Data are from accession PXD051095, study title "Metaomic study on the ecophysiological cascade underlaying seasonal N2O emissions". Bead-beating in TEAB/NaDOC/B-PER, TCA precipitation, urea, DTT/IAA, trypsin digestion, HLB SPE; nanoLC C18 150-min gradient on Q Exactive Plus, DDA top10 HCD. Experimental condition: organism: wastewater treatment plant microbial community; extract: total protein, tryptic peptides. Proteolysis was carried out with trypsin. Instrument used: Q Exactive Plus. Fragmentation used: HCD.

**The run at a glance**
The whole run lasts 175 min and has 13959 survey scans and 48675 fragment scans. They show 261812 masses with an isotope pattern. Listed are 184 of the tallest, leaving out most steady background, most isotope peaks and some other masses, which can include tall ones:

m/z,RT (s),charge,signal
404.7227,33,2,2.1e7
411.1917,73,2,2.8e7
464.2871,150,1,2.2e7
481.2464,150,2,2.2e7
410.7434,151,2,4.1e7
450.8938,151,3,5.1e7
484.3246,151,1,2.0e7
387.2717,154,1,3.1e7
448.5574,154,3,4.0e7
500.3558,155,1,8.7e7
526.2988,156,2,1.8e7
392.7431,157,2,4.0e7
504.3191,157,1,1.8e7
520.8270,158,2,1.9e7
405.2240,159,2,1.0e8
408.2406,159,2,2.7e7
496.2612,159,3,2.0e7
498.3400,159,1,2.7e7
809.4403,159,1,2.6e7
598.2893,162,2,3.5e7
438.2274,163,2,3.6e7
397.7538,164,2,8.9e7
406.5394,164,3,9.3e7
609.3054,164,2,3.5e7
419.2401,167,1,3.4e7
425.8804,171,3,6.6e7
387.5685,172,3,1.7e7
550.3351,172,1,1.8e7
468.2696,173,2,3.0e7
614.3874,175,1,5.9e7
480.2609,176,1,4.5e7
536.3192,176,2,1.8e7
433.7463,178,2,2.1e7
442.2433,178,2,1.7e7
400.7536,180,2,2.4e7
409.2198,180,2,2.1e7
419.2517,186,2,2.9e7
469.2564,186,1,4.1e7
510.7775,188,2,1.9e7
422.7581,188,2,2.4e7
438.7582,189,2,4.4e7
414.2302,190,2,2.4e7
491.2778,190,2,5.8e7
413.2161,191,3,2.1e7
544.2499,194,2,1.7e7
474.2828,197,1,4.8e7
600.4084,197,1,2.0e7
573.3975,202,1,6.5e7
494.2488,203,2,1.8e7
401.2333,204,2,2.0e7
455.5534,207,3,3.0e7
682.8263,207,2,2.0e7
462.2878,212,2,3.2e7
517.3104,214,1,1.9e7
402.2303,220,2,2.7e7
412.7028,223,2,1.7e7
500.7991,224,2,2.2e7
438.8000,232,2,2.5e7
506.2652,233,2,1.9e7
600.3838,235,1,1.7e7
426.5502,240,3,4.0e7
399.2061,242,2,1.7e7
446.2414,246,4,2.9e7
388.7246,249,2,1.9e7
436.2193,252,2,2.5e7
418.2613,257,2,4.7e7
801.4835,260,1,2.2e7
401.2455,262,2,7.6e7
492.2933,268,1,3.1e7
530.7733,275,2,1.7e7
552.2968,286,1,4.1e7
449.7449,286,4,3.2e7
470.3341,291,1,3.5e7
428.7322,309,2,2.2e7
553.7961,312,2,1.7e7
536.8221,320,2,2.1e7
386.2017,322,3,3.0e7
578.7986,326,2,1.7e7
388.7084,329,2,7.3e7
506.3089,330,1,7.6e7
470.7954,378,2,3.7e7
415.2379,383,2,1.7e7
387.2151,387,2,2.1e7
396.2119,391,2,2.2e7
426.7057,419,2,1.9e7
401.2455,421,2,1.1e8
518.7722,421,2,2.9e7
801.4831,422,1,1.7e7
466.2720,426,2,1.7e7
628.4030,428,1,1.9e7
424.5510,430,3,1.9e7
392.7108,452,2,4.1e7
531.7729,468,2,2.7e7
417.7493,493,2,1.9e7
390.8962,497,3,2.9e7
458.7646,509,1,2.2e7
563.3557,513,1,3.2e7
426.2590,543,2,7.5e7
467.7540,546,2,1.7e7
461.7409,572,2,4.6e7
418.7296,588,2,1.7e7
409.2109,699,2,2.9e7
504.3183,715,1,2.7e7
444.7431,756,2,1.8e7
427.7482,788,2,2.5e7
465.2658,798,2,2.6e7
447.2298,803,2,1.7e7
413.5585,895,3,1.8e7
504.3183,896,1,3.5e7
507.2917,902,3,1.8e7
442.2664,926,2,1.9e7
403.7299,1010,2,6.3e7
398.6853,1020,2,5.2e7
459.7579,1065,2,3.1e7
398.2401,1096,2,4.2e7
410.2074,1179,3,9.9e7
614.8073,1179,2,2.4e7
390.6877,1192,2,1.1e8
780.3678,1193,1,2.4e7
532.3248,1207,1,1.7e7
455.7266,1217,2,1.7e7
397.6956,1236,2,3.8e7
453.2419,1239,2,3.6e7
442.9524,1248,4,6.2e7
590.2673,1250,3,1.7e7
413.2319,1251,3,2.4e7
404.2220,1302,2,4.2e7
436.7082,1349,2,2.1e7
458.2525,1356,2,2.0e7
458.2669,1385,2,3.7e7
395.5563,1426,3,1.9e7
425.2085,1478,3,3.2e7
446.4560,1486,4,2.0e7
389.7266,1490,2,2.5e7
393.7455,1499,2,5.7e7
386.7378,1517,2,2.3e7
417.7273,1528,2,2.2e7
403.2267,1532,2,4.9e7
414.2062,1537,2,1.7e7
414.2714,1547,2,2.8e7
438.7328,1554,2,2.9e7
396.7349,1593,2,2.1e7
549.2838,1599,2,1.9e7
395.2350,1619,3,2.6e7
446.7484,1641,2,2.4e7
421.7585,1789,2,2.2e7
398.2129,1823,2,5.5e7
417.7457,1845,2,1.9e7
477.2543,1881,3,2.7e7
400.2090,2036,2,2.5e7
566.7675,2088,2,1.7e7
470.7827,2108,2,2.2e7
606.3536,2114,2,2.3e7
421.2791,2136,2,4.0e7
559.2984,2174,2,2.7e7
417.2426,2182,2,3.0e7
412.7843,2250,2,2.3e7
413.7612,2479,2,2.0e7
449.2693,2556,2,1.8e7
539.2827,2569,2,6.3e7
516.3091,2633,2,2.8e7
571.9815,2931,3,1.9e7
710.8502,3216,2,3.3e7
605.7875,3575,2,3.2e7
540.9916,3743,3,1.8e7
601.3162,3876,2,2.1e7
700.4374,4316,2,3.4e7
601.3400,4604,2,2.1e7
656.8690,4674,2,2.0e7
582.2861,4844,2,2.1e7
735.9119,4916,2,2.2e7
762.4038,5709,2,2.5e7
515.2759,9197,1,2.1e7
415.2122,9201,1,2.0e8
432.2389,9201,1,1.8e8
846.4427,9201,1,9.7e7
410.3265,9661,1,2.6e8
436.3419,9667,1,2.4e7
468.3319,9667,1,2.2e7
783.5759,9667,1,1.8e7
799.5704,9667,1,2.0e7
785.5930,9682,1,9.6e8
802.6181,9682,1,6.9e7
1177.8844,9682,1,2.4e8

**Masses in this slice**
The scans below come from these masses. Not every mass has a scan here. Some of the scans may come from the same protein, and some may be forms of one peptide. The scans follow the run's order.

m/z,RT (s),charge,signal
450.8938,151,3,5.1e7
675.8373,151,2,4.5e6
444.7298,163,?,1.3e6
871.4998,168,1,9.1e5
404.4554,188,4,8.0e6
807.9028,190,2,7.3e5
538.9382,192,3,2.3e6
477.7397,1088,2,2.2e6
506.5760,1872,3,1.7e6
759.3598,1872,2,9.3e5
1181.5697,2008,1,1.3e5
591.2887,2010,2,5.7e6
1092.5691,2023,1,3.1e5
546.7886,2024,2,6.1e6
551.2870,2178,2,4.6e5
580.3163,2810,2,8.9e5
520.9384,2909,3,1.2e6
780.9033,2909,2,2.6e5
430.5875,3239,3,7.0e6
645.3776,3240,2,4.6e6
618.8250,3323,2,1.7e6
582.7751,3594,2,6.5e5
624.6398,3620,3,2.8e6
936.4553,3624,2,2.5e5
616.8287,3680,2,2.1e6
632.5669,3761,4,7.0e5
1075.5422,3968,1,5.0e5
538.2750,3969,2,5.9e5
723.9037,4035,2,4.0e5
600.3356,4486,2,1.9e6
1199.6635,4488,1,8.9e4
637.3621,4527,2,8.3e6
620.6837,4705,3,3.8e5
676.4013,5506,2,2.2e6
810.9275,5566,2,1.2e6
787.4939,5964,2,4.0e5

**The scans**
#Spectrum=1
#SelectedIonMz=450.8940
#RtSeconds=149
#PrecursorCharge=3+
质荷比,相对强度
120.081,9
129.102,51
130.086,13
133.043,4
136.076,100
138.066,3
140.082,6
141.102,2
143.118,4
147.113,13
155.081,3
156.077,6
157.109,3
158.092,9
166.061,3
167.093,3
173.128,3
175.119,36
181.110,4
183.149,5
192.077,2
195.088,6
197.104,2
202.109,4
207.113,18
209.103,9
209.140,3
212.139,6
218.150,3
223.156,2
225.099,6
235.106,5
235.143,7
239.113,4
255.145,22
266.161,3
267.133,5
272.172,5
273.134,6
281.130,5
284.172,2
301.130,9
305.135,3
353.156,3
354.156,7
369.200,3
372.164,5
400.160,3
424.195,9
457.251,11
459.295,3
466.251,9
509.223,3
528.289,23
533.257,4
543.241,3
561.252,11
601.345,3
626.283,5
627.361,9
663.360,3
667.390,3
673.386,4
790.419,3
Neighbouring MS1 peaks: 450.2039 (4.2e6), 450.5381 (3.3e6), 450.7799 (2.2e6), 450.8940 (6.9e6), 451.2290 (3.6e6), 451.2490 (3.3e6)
Fragment ions:
m/z 175.119: y1
m/z 272.172: y2
m/z 457.251: y5
m/z 528.289: y6
m/z 627.361: y7
m/z 790.419: y8
m/z 225.099: b2
m/z 353.156: b3
m/z 424.195: b4
m/z 561.252: b5
m/z 281.130: b5(2+)
m/z 157.109: y1-H2O
m/z 158.092: y1-NH3
m/z 255.145: y2-NH3
m/z 543.241: b5-H2O
m/z 197.104: a2
m/z 533.257: a5
m/z 181.110: internal AH-CO
m/z 209.103: internal AH
m/z 273.134: internal HY-CO
m/z 301.130: internal HY
m/z 372.164: internal AHY
m/z 136.076: imm. Y
Rank 1: HSQAHYVAGGAPR
Confidence in the match: 99%

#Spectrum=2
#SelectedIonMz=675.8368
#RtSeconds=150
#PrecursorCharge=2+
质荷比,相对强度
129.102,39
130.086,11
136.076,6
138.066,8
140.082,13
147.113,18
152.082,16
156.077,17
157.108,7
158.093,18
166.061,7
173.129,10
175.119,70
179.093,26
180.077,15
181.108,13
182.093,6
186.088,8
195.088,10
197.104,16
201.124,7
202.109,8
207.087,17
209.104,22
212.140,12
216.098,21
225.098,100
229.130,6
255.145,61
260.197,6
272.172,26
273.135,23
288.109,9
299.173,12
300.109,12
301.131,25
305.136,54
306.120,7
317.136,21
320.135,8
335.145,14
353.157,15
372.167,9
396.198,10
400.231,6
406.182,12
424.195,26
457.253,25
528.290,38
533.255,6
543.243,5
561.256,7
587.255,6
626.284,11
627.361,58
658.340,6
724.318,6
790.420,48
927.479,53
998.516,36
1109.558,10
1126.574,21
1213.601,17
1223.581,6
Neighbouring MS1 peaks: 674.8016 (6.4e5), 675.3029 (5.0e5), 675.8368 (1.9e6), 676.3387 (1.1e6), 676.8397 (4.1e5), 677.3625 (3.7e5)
Same neutral mass as scan 1, in a different charge state and at about the same time. Shared peaks include scan 1's b4, b5, y1, y2, y5, y6, y7 and y8.
Fragment ions:
m/z 175.119: y1
m/z 272.172: y2
m/z 400.231: y4
m/z 457.253: y5
m/z 528.290: y6
m/z 627.361: y7
m/z 790.420: y8
m/z 927.479: y9
m/z 998.516: y10
m/z 1126.574: y11
m/z 1213.601: y12
m/z 225.098: b2
m/z 353.157: b3
m/z 424.195: b4
m/z 561.256: b5
m/z 724.318: b6
m/z 157.108: y1-H2O
m/z 158.093: y1-NH3
m/z 255.145: y2-NH3
m/z 1109.558: y11-NH3
m/z 207.087: b2-H2O
m/z 335.145: b3-H2O
m/z 406.182: b4-H2O
m/z 543.243: b5-H2O
m/z 197.104: a2
m/z 396.198: a4
m/z 533.255: a5
m/z 181.108: internal AH-CO
m/z 186.088: internal AGG
m/z 209.104: internal AH
m/z 216.098: internal SQ
m/z 273.135: internal HY-CO
m/z 301.131: internal HY
m/z 372.167: internal AHY
m/z 136.076: imm. Y
Rank 1: HSQAHYVAGGAPR
Confidence in the match: 99%

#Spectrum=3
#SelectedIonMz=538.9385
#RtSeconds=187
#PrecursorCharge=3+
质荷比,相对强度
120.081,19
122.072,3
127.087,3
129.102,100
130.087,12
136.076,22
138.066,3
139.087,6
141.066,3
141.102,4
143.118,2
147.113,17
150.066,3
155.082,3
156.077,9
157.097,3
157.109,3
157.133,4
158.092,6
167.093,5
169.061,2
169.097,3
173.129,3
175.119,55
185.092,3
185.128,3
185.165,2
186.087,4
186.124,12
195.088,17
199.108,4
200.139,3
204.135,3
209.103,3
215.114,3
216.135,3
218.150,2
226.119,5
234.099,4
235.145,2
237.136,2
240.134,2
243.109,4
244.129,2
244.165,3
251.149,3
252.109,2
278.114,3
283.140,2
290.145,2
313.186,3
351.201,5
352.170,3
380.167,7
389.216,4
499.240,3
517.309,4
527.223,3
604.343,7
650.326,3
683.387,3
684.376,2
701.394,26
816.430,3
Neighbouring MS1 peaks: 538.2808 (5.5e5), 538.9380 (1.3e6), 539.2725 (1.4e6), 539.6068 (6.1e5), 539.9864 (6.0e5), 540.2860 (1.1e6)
Fragment ions:
m/z 175.119: y1
m/z 290.145: y2
m/z 389.216: y3
m/z 517.309: y4
m/z 604.343: y5
m/z 701.394: y6
m/z 351.201: y6(2+)
m/z 816.430: y7
m/z 195.088: b2
m/z 252.109: b3
m/z 380.167: b5
m/z 157.109: y1-H2O
m/z 158.092: y1-NH3
m/z 683.387: y6-H2O
m/z 684.376: y6-NH3
m/z 234.099: b3-H2O
m/z 167.093: a2
m/z 352.170: a5
m/z 186.087: internal GGA
m/z 243.109: internal GGGA
m/z 313.186: internal PSK
m/z 120.081: imm. F
Rank 1: HGGGAFSGKDPSKVDR
Confidence in the match: 99%

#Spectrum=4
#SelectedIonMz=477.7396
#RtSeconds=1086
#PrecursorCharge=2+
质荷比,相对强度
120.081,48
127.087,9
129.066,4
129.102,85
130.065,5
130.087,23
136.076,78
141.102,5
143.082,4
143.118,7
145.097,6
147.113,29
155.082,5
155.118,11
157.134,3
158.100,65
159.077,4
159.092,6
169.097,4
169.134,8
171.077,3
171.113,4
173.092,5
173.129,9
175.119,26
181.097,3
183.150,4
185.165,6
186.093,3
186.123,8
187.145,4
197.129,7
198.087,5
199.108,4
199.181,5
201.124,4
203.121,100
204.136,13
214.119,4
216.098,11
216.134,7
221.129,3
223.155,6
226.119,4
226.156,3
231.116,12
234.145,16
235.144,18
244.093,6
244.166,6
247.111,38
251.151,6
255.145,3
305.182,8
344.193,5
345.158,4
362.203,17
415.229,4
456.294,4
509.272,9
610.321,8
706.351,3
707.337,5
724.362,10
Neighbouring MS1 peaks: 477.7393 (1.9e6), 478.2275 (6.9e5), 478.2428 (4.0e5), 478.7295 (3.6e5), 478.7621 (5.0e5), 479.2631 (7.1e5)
Fragment ions:
m/z 147.113: y1
m/z 204.136: y2
m/z 305.182: y3
m/z 362.203: y4
m/z 509.272: y5
m/z 610.321: y6
m/z 724.362: y7
m/z 231.116: b2
m/z 345.158: b3
m/z 129.102: y1-H2O
m/z 130.087: y1-NH3
m/z 186.123: y2-H2O
m/z 344.193: y4-H2O
m/z 173.092: y4-NH3(2+)
m/z 706.351: y7-H2O
m/z 707.337: y7-NH3
m/z 203.121: a2
m/z 198.087: internal GTG-H2O
m/z 216.098: internal GTG
m/z 120.081: imm. F
Rank 1: MVNTFGTGK
Confidence in the match: 99%

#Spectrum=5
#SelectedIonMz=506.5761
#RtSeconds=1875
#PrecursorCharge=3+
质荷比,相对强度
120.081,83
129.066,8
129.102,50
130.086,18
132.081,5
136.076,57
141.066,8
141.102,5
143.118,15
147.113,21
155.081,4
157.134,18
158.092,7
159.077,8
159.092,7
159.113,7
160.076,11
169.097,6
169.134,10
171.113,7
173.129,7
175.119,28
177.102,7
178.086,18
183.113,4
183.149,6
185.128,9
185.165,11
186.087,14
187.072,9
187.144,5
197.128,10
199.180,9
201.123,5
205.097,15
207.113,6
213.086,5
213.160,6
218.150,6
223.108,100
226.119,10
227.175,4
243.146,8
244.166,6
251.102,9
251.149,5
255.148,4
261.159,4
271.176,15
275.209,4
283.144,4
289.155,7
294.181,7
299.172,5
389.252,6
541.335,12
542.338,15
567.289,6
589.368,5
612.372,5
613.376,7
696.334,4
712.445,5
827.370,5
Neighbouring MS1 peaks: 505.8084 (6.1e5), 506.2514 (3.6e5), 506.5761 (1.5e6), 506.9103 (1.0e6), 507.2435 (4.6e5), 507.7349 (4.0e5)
Fragment ions:
m/z 147.113: y1
m/z 275.209: y2
m/z 389.252: y3
m/z 589.368: y5
m/z 251.102: b2
m/z 129.102: y1-H2O
m/z 130.086: y1-NH3
m/z 223.108: a2
m/z 120.081: imm. F
m/z 136.076: imm. Y
Rank 1: SYFGETDETVNKK
Confidence in the match: 90%

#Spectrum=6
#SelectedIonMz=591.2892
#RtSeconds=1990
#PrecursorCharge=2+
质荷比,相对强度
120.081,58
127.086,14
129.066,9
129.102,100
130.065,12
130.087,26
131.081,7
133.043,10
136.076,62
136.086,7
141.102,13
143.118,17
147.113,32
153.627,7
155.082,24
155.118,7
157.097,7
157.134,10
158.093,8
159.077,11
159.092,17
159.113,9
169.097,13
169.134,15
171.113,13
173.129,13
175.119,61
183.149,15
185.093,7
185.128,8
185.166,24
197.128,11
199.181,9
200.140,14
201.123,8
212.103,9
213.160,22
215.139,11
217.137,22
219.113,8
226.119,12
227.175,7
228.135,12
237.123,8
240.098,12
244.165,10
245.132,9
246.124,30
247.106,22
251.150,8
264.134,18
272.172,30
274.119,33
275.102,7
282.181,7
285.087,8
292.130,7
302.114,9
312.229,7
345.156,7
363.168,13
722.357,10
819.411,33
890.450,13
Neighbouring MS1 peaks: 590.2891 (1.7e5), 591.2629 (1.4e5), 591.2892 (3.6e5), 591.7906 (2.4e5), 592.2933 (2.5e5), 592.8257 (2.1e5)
Fragment ions:
m/z 175.119: y1
m/z 722.357: y7
m/z 819.411: y8
m/z 890.450: y9
m/z 292.130: b2
m/z 363.168: b3
m/z 158.093: y1-NH3
m/z 274.119: b2-H2O
m/z 275.102: b2-NH3
m/z 345.156: b3-H2O
m/z 264.134: a2
m/z 226.119: internal APG
m/z 120.081: imm. F
m/z 136.076: imm. Y
Rank 1: QYAPGFNASAR
Confidence in the match: 90%

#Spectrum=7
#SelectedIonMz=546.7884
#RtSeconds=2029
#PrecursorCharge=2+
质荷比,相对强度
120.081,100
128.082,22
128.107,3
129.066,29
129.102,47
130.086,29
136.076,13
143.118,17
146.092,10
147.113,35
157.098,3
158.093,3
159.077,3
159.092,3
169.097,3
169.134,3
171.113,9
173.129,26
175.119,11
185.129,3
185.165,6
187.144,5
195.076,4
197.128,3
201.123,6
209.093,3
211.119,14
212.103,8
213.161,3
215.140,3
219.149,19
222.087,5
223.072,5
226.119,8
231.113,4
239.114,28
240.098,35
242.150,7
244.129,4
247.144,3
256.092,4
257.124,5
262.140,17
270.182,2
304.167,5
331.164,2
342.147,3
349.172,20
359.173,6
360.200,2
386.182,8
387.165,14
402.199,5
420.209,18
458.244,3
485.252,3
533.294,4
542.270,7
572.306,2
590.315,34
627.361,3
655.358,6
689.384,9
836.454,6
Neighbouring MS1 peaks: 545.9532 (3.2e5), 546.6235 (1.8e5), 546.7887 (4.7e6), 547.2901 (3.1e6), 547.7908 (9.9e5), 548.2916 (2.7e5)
Fragment ions:
m/z 147.113: y1
m/z 262.140: y2
m/z 349.172: y3
m/z 420.209: y4
m/z 533.294: y5
m/z 590.315: y6
m/z 689.384: y7
m/z 836.454: y8
m/z 257.124: b2
m/z 129.102: y1-H2O
m/z 130.086: y1-NH3
m/z 244.129: y2-H2O
m/z 331.164: y3-H2O
m/z 402.199: y4-H2O
m/z 572.306: y6-H2O
m/z 239.114: b2-H2O
m/z 240.098: b2-NH3
m/z 386.182: b3-H2O
m/z 387.165: b3-NH3
m/z 485.252: b4-H2O
m/z 542.270: b5-H2O
m/z 655.358: b6-H2O
m/z 143.118: internal GL-CO
m/z 157.098: internal VG
m/z 159.077: internal AS
m/z 171.113: internal GL
m/z 185.129: internal LA
m/z 219.149: internal FV-CO
m/z 242.150: internal GLA
m/z 247.144: internal FV
m/z 270.182: internal VGL
m/z 304.167: internal FVG
m/z 120.081: imm. F
Rank 1: QQFVGLASDK
Confidence in the match: 99%

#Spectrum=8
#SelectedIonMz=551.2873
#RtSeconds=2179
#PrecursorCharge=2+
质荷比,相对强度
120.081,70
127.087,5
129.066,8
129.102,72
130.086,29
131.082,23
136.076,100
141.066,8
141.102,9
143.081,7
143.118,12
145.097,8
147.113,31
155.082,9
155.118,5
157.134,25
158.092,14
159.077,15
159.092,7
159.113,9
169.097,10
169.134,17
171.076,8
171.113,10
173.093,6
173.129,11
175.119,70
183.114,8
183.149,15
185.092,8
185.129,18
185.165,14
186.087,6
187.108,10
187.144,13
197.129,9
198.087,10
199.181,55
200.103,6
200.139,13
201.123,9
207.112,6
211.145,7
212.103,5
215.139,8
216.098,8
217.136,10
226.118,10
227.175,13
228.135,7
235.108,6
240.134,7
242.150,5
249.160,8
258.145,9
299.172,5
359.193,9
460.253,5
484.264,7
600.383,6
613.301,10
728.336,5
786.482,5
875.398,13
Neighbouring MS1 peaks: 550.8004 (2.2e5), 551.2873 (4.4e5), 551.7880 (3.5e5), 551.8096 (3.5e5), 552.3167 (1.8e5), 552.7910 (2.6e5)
Fragment ions:
m/z 175.119: y1
m/z 484.264: y4
m/z 613.301: y5
m/z 728.336: y6
m/z 875.398: y7
m/z 227.175: b2
m/z 158.092: y1-NH3
m/z 199.181: a2
m/z 120.081: imm. F
Rank 1: LIFDEATHR
Confidence in the match: 75%

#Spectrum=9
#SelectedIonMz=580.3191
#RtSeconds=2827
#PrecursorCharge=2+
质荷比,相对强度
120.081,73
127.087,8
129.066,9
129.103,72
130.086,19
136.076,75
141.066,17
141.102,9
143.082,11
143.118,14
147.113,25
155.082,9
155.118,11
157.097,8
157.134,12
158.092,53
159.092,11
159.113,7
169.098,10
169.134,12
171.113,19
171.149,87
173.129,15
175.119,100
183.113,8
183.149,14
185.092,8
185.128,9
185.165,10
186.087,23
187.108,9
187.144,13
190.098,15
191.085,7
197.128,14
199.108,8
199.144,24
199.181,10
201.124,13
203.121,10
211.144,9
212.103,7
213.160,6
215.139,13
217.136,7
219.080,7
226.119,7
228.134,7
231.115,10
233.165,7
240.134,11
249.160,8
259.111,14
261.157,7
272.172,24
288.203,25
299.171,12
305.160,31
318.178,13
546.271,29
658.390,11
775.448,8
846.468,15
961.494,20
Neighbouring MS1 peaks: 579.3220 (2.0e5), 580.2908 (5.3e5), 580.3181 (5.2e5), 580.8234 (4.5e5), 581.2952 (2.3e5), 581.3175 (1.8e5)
Fragment ions:
m/z 175.119: y1
m/z 288.203: y2
m/z 658.390: y6
m/z 846.468: y8
m/z 961.494: y9
m/z 199.144: b2
m/z 158.092: y1-NH3
m/z 171.149: a2
Rank 1: VVDSTGALELR
Confidence in the match: 98%

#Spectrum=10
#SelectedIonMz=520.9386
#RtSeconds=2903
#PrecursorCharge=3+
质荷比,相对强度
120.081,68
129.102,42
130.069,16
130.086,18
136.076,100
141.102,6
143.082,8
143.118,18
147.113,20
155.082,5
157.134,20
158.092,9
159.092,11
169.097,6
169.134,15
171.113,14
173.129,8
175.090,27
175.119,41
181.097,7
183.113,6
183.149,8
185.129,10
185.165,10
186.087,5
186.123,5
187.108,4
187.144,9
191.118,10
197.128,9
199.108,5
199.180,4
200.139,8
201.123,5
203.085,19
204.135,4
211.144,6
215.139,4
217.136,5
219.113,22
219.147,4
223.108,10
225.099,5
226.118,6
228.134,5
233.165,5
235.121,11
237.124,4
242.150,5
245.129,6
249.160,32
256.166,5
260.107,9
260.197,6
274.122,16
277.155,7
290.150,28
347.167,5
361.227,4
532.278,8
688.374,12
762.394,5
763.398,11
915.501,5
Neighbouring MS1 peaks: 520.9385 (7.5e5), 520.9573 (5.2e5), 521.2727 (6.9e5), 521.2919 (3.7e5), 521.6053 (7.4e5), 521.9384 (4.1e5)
Fragment ions:
m/z 175.119: y1
m/z 347.167: y3
m/z 532.278: y5
m/z 688.374: y7
m/z 915.501: y9
m/z 203.085: b2
m/z 274.122: b3
m/z 158.092: y1-NH3
m/z 175.090: a2
m/z 256.166: internal AAI
Rank 1: MAAIMQNLGVGKGDR
Confidence in the match: 99%

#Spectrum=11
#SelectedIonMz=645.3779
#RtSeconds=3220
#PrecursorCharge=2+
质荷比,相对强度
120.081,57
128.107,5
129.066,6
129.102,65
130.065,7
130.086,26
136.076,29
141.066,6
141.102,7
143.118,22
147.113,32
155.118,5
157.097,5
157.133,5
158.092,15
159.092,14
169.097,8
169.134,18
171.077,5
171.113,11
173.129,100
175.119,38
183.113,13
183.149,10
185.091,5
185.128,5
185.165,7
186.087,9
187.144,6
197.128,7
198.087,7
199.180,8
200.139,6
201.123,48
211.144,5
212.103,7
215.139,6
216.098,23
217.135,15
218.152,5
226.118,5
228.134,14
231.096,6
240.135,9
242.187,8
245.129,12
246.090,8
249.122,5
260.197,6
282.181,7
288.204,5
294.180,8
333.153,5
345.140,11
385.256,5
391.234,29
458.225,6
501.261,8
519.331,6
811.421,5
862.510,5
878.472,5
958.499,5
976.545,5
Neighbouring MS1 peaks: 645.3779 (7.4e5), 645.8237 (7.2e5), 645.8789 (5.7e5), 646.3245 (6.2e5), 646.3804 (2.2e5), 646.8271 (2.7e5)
Fragment ions:
m/z 147.113: y1
m/z 294.180: y2
m/z 391.234: y3
m/z 519.331: y4
m/z 862.510: y7
m/z 976.545: y8
m/z 201.123: b2
m/z 129.102: y1-H2O
m/z 130.086: y1-NH3
m/z 183.113: b2-H2O
m/z 173.129: a2
m/z 345.140: internal NTE
m/z 458.225: internal INTE
m/z 120.081: imm. F
Rank 1: SLINTEIKPFK
Confidence in the match: 99%

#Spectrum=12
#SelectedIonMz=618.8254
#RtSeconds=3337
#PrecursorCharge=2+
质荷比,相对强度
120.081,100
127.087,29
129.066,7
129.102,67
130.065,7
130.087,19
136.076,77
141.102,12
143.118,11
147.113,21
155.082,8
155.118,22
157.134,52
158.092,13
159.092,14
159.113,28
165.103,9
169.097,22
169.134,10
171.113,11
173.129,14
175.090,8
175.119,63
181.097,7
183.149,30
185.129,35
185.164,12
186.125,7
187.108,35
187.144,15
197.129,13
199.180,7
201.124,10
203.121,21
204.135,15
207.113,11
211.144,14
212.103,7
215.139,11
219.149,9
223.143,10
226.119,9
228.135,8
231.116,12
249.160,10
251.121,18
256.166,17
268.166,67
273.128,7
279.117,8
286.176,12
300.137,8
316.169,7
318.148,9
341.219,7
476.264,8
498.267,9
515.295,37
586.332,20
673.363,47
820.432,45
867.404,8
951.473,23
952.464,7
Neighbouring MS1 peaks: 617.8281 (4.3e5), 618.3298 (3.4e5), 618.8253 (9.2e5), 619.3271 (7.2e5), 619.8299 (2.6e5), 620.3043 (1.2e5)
Fragment ions:
m/z 175.119: y1
m/z 515.295: y5
m/z 586.332: y6
m/z 673.363: y7
m/z 820.432: y8
m/z 951.473: y9
m/z 187.108: b2
m/z 286.176: b3
m/z 158.092: y1-NH3
m/z 498.267: y5-NH3
m/z 169.097: b2-H2O
m/z 268.166: b3-H2O
m/z 159.113: a2
m/z 203.121: internal VM-CO
m/z 231.116: internal VM
m/z 251.121: internal MF-CO
m/z 279.117: internal MF
m/z 300.137: internal SVM-H2O
m/z 318.148: internal SVM
m/z 120.081: imm. F
Rank 1: VSVMFSAPTAAR
Confidence in the match: 99%

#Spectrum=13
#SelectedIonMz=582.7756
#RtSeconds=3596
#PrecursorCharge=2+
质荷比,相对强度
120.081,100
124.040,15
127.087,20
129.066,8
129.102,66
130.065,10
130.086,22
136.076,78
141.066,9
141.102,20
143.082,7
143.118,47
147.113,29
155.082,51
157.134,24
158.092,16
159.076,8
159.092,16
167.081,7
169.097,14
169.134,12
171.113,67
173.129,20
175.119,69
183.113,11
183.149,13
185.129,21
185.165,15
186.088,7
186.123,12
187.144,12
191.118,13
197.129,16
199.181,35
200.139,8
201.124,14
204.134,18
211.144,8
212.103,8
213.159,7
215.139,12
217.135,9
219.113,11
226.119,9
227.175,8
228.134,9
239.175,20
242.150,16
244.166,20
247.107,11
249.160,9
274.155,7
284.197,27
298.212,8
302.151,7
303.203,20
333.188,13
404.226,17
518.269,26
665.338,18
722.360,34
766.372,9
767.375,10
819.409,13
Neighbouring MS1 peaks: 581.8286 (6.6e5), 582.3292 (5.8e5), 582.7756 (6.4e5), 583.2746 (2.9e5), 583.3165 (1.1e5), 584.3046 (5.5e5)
Relative to scan 6, the neutral mass is about 17.03 Da lighter. Shared peaks include scan 6's y1, y7 and y8.
Fragment ions:
m/z 175.119: y1
m/z 333.188: y3
m/z 404.226: y4
m/z 518.269: y5
m/z 665.338: y6
m/z 722.360: y7
m/z 819.409: y8
m/z 158.092: y1-NH3
m/z 247.107: a2
m/z 226.119: internal APG
m/z 302.151: internal PGF
m/z 120.081: imm. F
m/z 136.076: imm. Y
Rank 1: (pyro)-QYAPGFNASAR
Confidence in the match: 99%

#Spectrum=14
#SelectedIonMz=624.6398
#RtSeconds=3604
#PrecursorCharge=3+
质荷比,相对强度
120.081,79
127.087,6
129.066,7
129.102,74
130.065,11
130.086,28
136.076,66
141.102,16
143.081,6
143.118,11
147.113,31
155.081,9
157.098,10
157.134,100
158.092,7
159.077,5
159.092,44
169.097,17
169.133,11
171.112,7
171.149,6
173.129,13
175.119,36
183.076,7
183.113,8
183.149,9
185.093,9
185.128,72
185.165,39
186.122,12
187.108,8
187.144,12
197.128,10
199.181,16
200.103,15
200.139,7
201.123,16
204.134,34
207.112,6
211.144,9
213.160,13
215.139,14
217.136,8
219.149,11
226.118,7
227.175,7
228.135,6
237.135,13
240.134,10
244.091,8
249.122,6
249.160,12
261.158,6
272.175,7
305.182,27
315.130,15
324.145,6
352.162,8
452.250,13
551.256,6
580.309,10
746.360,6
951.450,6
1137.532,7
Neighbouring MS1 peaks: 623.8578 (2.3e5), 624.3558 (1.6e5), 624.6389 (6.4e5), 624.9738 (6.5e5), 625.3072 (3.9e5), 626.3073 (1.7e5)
Fragment ions:
m/z 147.113: y1
m/z 204.134: y2
m/z 305.182: y3
m/z 452.250: y4
m/z 580.309: y6
m/z 951.450: y9
m/z 1137.532: y10
m/z 185.128: b2
m/z 129.102: y1-H2O
m/z 130.086: y1-NH3
m/z 186.122: y2-H2O
m/z 187.108: y2-NH3
m/z 157.134: a2
m/z 129.066: internal GA
m/z 143.081: internal AA
m/z 159.077: internal TG
m/z 200.103: internal AQ
m/z 237.135: internal VH
m/z 244.091: internal QD
m/z 249.122: internal FT
m/z 315.130: internal AQD
m/z 324.145: internal HW
m/z 352.162: internal DVH
m/z 120.081: imm. F
m/z 159.092: imm. W
Rank 1: LAAQDVHWENQGAFTGK
Confidence in the match: 99%

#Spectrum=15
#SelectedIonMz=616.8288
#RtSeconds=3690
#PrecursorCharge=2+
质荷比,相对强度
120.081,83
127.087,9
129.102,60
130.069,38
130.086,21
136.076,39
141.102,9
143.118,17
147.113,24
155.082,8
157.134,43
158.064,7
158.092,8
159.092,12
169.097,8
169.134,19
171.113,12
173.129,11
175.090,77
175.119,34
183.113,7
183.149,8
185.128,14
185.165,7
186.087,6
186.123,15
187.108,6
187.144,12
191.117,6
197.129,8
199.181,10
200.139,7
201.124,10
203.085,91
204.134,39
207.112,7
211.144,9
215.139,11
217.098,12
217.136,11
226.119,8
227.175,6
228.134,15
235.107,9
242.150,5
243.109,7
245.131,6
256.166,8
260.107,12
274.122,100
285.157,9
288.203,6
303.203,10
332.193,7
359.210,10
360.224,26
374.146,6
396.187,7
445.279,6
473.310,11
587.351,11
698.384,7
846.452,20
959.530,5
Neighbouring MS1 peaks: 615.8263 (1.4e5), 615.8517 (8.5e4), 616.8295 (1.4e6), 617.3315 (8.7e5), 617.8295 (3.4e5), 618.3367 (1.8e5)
Against scan 10, this peptide measures about 328.15 Da lighter. Shared peaks include scan 10's b2 and b3. Moved by the same mass: that scan's y5 to 204.134 (y2 here), y7 to 360.224 (y4 here), y9 to 587.351 (y6 here).
Fragment ions:
m/z 147.113: y1
m/z 204.134: y2
m/z 303.203: y3
m/z 360.224: y4
m/z 473.310: y5
m/z 587.351: y6
m/z 846.452: y8
m/z 959.530: y9
m/z 203.085: b2
m/z 274.122: b3
m/z 129.102: y1-H2O
m/z 130.086: y1-NH3
m/z 186.123: y2-H2O
m/z 187.108: y2-NH3
m/z 698.384: y7-NH3
m/z 175.090: a2
m/z 256.166: internal AAI
m/z 285.157: internal NLG
m/z 374.146: internal MQN
Rank 1: MAAIMQNLGVGK
Confidence in the match: 99%

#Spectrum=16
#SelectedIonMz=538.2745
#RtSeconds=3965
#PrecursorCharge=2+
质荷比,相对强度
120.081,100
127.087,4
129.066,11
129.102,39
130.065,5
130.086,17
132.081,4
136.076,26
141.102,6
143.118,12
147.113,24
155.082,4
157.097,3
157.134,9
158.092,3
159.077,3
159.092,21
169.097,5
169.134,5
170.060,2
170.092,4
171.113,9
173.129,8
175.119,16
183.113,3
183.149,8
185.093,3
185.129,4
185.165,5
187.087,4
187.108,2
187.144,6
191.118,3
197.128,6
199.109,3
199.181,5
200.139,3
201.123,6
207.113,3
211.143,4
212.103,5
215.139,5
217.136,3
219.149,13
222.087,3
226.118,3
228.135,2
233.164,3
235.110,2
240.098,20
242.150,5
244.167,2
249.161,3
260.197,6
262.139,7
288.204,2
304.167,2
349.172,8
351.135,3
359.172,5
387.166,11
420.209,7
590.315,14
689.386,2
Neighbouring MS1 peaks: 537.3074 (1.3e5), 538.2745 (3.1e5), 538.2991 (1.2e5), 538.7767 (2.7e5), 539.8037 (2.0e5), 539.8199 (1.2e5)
Compared with scan 7, this peptide measures about 17.03 Da lighter. Shared peaks include that scan's y1, y2, y3, y4, y6 and y7. Moved by the same mass: scan 7's b2 to 240.098.
Fragment ions:
m/z 147.113: y1
m/z 262.139: y2
m/z 349.172: y3
m/z 420.209: y4
m/z 590.315: y6
m/z 689.386: y7
m/z 240.098: b2
m/z 387.166: b3
m/z 129.102: y1-H2O
m/z 130.086: y1-NH3
m/z 222.087: b2-H2O
m/z 212.103: a2
m/z 359.172: a3
m/z 143.118: internal GL-CO
m/z 157.097: internal VG
m/z 157.134: internal LA-CO
m/z 159.077: internal AS
m/z 171.113: internal GL
m/z 185.129: internal LA
m/z 242.150: internal GLA
m/z 304.167: internal FVG
m/z 120.081: imm. F
Rank 1: (pyro)-QQFVGLASDK
Confidence in the match: 99%

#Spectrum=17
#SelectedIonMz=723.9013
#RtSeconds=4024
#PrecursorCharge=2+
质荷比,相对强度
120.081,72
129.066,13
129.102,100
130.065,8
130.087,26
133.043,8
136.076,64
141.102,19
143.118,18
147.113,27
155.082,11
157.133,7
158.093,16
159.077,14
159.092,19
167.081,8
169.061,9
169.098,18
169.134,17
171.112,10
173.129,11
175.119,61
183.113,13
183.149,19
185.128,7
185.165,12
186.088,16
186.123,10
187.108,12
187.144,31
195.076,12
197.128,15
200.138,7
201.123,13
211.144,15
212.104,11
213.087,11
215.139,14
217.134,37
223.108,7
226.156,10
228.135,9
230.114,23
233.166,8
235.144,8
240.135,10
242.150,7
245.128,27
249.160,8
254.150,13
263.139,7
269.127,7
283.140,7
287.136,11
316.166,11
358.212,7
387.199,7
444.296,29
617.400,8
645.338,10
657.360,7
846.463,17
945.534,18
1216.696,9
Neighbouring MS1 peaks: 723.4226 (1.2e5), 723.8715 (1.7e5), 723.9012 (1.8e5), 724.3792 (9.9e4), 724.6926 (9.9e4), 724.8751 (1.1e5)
Fragment ions:
m/z 175.119: y1
m/z 444.296: y4
m/z 846.463: y8
m/z 945.534: y9
m/z 1216.696: y12
m/z 230.114: b2
m/z 287.136: b3
m/z 158.093: y1-NH3
m/z 212.104: b2-H2O
m/z 213.087: b2-NH3
m/z 269.127: b3-H2O
Rank 1: TQGTIVSVTDGIVR picked at isotope +1
Confidence in the match: 80%

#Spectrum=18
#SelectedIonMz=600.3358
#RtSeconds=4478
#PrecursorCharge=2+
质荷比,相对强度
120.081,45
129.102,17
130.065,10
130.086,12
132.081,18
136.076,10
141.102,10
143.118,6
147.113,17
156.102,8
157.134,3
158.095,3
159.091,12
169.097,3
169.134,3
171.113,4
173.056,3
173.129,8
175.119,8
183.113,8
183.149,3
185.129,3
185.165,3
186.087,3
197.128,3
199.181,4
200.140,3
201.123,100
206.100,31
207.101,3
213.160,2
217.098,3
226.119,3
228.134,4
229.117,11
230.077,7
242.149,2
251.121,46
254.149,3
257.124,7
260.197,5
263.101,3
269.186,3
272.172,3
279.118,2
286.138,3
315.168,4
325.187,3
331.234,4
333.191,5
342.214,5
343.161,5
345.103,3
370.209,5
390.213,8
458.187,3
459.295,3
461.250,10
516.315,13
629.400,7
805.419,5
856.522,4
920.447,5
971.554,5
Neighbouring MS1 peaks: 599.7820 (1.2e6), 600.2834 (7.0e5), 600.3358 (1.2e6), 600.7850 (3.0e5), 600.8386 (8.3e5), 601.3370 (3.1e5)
Fragment ions:
m/z 147.113: y1
m/z 260.197: y2
m/z 331.234: y3
m/z 459.295: y5
m/z 516.315: y6
m/z 629.400: y7
m/z 856.522: y10
m/z 971.554: y11
m/z 229.117: b2
m/z 458.187: b5
m/z 129.102: y1-H2O
m/z 130.086: y1-NH3
m/z 201.123: a2
m/z 186.087: internal GGA
m/z 228.134: internal GGL
m/z 230.077: internal DGG
m/z 257.124: internal GGAA
m/z 286.138: internal IDG
m/z 343.161: internal IDGG
Rank 1: DIDGGLIGGAALK
Confidence in the match: 99%

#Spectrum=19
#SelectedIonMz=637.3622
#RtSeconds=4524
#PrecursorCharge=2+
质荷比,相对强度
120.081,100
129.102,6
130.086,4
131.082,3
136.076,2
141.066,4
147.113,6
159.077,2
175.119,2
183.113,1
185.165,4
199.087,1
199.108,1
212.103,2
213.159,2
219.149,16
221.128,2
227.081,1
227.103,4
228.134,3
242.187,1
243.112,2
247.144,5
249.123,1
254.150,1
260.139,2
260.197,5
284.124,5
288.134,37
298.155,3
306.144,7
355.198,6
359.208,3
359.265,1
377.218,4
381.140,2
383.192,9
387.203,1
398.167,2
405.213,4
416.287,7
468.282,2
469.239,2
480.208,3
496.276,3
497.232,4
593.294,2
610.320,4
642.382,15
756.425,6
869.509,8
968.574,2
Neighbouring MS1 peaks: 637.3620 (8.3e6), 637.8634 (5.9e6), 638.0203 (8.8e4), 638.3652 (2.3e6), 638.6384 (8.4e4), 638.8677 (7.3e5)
Fragment ions:
m/z 147.113: y1
m/z 260.197: y2
m/z 359.265: y3
m/z 416.287: y4
m/z 642.382: y6
m/z 756.425: y7
m/z 869.509: y8
m/z 968.574: y9
m/z 159.077: b2
m/z 306.144: b3
m/z 405.213: b4
m/z 129.102: y1-H2O
m/z 130.086: y1-NH3
m/z 242.187: y2-H2O
m/z 141.066: b2-H2O
m/z 288.134: b3-H2O
m/z 387.203: b4-H2O
m/z 131.082: a2
m/z 377.218: a4
m/z 185.165: internal VI-CO
m/z 199.108: internal PE-CO
m/z 212.103: internal NP
m/z 213.159: internal VI
m/z 219.149: internal FV-CO
m/z 221.128: internal TF-CO
m/z 227.103: internal PE
m/z 228.134: internal IN
m/z 247.144: internal FV
m/z 249.123: internal TF
m/z 284.124: internal PEG
m/z 383.192: internal PEGV
m/z 398.167: internal NPEG
m/z 496.276: internal PEGVI
m/z 120.081: imm. F
Rank 1: GTFVINPEGVIK
Confidence in the match: 99%

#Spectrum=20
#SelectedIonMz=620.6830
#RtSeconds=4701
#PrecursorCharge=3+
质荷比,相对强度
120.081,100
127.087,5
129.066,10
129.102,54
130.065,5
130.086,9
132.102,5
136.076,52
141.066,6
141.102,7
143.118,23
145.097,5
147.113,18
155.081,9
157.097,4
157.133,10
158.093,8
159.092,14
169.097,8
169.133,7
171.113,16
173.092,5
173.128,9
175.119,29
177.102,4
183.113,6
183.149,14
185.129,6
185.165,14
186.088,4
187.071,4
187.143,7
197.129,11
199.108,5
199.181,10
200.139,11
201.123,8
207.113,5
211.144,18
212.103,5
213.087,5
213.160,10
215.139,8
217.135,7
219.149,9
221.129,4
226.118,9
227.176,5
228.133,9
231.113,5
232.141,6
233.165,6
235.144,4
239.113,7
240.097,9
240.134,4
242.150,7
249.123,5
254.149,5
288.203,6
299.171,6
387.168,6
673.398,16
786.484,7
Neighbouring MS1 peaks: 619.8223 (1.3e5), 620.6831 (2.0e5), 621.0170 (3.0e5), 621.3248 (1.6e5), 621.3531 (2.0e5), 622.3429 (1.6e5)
Fragment ions:
m/z 175.119: y1
m/z 232.141: y2
m/z 673.398: y7
m/z 786.484: y8
m/z 158.093: y1-NH3
m/z 239.113: b2-H2O
m/z 240.097: b2-NH3
m/z 387.168: b3-NH3
m/z 242.150: internal GLA
m/z 120.081: imm. F
Rank 1: QQFVGLASDKLGTVALGR
Confidence in the match: 60%

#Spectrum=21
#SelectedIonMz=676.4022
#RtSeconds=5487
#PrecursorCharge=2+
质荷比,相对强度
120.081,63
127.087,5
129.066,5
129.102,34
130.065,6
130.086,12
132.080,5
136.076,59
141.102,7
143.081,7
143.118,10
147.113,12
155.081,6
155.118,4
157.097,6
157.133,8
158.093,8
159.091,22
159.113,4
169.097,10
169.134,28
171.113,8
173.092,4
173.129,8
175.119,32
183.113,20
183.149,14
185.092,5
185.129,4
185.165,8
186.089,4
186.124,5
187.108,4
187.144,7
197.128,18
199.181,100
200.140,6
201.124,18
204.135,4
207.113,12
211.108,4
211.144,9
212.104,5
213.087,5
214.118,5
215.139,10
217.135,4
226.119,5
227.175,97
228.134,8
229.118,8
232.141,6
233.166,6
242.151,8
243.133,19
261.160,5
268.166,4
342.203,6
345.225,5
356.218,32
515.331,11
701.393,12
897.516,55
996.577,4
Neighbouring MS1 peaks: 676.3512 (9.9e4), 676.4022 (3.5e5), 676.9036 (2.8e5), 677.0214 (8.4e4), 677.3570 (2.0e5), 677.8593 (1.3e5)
Fragment ions:
m/z 175.119: y1
m/z 232.141: y2
m/z 345.225: y3
m/z 515.331: y5
m/z 701.393: y7
m/z 897.516: y9
m/z 996.577: y10
m/z 227.175: b2
m/z 356.218: b3
m/z 158.093: y1-NH3
m/z 199.181: a2
m/z 342.203: internal LEV
Rank 1: ILEVPVGEGLLGR
Confidence in the match: 99%

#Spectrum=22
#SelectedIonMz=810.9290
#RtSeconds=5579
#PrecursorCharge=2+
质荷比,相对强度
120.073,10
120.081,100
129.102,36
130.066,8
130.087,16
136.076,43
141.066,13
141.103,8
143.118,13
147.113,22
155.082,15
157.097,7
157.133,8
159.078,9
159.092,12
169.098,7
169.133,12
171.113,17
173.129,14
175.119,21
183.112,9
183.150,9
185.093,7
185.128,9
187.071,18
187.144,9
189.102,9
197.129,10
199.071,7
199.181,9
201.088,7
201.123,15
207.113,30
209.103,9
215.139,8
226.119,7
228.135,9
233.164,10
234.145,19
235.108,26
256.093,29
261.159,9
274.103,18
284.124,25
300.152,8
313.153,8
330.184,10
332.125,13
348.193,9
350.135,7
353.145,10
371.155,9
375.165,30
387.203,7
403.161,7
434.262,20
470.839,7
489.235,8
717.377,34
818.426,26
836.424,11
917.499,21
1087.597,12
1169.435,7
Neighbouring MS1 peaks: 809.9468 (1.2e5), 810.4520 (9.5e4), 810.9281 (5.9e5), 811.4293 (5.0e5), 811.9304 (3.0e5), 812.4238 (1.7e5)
Fragment ions:
m/z 147.113: y1
m/z 234.145: y2
m/z 434.262: y4
m/z 717.377: y7
m/z 818.426: y8
m/z 917.499: y9
m/z 1087.597: y11
m/z 187.071: b2
m/z 274.103: b3
m/z 129.102: y1-H2O
m/z 130.087: y1-NH3
m/z 256.093: b3-H2O
m/z 403.161: b4-H2O
m/z 159.078: a2
m/z 284.124: internal PGE
m/z 330.184: internal SFL-H2O
m/z 332.125: internal DSF-H2O
m/z 348.193: internal SFL
m/z 350.135: internal DSF
m/z 371.155: internal PGES
m/z 120.081: imm. F
Rank 1: ADSFLGIVTPGESISK
Confidence in the match: 99%

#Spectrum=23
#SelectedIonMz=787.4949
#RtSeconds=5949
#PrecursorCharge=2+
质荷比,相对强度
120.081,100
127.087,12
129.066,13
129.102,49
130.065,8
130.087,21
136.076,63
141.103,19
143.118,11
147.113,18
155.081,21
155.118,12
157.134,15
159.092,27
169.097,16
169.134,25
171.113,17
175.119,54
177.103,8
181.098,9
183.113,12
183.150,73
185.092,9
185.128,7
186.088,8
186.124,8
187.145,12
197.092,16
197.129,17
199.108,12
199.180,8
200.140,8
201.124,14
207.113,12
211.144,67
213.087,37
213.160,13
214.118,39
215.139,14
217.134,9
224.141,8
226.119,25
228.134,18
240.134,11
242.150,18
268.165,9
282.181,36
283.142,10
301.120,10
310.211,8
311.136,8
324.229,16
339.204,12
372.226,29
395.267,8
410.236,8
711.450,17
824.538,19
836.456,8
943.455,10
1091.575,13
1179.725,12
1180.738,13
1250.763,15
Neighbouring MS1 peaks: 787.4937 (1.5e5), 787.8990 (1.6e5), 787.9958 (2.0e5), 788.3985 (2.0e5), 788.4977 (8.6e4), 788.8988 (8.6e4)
Fragment ions:
m/z 175.119: y1
m/z 711.450: y6
m/z 824.538: y7
m/z 1179.725: y11
m/z 1250.763: y12
m/z 211.144: b2
m/z 324.229: b3
m/z 395.267: b4
m/z 183.150: a2
m/z 242.150: internal LAG
m/z 282.181: internal PLA
m/z 310.211: internal VLP
m/z 339.204: internal PLAG
m/z 1180.738: y11+i
Rank 1: LPLAGAQVLPIIVNR
Confidence in the match: 90%

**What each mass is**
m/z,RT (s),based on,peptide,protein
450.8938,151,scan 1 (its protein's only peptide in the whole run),HSQAHYVAGGAPR,frdA (rests on one peptide)
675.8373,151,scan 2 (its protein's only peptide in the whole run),HSQAHYVAGGAPR,frdA (rests on one peptide)
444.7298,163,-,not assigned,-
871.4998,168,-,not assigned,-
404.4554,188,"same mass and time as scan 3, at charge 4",HGGGAFSGKDPSKVDR,metK
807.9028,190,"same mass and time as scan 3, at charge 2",HGGGAFSGKDPSKVDR,metK
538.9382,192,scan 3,HGGGAFSGKDPSKVDR,metK
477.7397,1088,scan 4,MVNTFGTGK,metK
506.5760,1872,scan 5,SYFGETDETVNKK,tpiA
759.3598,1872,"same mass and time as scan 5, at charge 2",SYFGETDETVNKK,tpiA
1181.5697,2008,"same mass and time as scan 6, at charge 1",QYAPGFNASAR,Porin (A0A6A7RR07)
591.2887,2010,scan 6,QYAPGFNASAR,Porin (A0A6A7RR07)
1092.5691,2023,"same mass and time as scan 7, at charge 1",QQFVGLASDK,Porin (A0A6A7RR07)
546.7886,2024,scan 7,QQFVGLASDK,Porin (A0A6A7RR07)
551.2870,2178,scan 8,LIFDEATHR (uncertain),"lpdA, if the peptide is right"
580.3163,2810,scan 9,VVDSTGALELR,lpdA
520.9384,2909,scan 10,MAAIMQNLGVGKGDR,Propionate--CoA ligase (A0ABX1TY09)
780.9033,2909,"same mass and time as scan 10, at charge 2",MAAIMQNLGVGKGDR,Propionate--CoA ligase (A0ABX1TY09)
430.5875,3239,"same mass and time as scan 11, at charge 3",SLINTEIKPFK,Alkyl hydroperoxide reductase C (A0A5S4ENM8)
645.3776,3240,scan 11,SLINTEIKPFK,Alkyl hydroperoxide reductase C (A0A5S4ENM8)
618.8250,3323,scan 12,VSVMFSAPTAAR,Propionate--CoA ligase (A0ABX1TY09)
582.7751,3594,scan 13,(pyro)-QYAPGFNASAR,Porin (A0A6A7RR07)
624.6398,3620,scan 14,LAAQDVHWENQGAFTGK,tpiA
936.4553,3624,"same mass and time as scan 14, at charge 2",LAAQDVHWENQGAFTGK,tpiA
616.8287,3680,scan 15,MAAIMQNLGVGK,Propionate--CoA ligase (A0ABX1TY09)
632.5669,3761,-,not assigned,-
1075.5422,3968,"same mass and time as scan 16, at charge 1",(pyro)-QQFVGLASDK,Porin (A0A6A7RR07)
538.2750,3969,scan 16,(pyro)-QQFVGLASDK,Porin (A0A6A7RR07)
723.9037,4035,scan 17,TQGTIVSVTDGIVR picked at isotope +1 (uncertain),"atpA, if the peptide is right"
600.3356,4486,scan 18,DIDGGLIGGAALK,tpiA
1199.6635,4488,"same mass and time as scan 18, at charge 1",DIDGGLIGGAALK,tpiA
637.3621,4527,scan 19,GTFVINPEGVIK,a variant or close relative of Alkyl hydroperoxide reductase C (A0A5S4ENM8)
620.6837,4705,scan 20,QQFVGLASDKLGTVALGR (uncertain),"Porin (A0A6A7RR07), if the peptide is right"
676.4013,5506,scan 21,ILEVPVGEGLLGR,atpA
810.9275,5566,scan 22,ADSFLGIVTPGESISK,a variant or close relative of tpiA
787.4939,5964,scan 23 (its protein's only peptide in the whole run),LPLAGAQVLPIIVNR,C4-dicarboxylate ABC transporter substrate-binding protein (A0A6A7RN83) (rests on one peptide)

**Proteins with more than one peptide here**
- Scans 3 and 4: 2 peptides of S-adenosylmethionine synthase (metK, A0ABX1TWS1, Candidatus Accumulibacter). These scans cover residues 261-276 and 315-323 of its 388 residues.
- Scans 5, 14, 18 and 22: 4 peptides of Triosephosphate isomerase (tpiA, A0A5S4ETS4, Candidatus Accumulibacter) or of its close relatives.
- Scans 6, 7, 13 and 16: 2 peptides of Porin (CRU78_04430, A0A6A7RR07, Candidatus Accumulibacter). These scans cover residues 101-110 and 119-129 of its 372 residues. Scan 20 may belong here too.
- Scans 10, 12 and 15: 3 peptides of Propionate--CoA ligase (E4Q23_07185, A0ABX1TY09, Candidatus Accumulibacter). These scans cover residues 97-111 and 329-340 of its 633 residues.
- Scans 11 and 19: 2 peptides of Alkyl hydroperoxide reductase C (ACCUM_3620, A0A5S4ENM8, Candidatus Accumulibacter) or of its close relatives.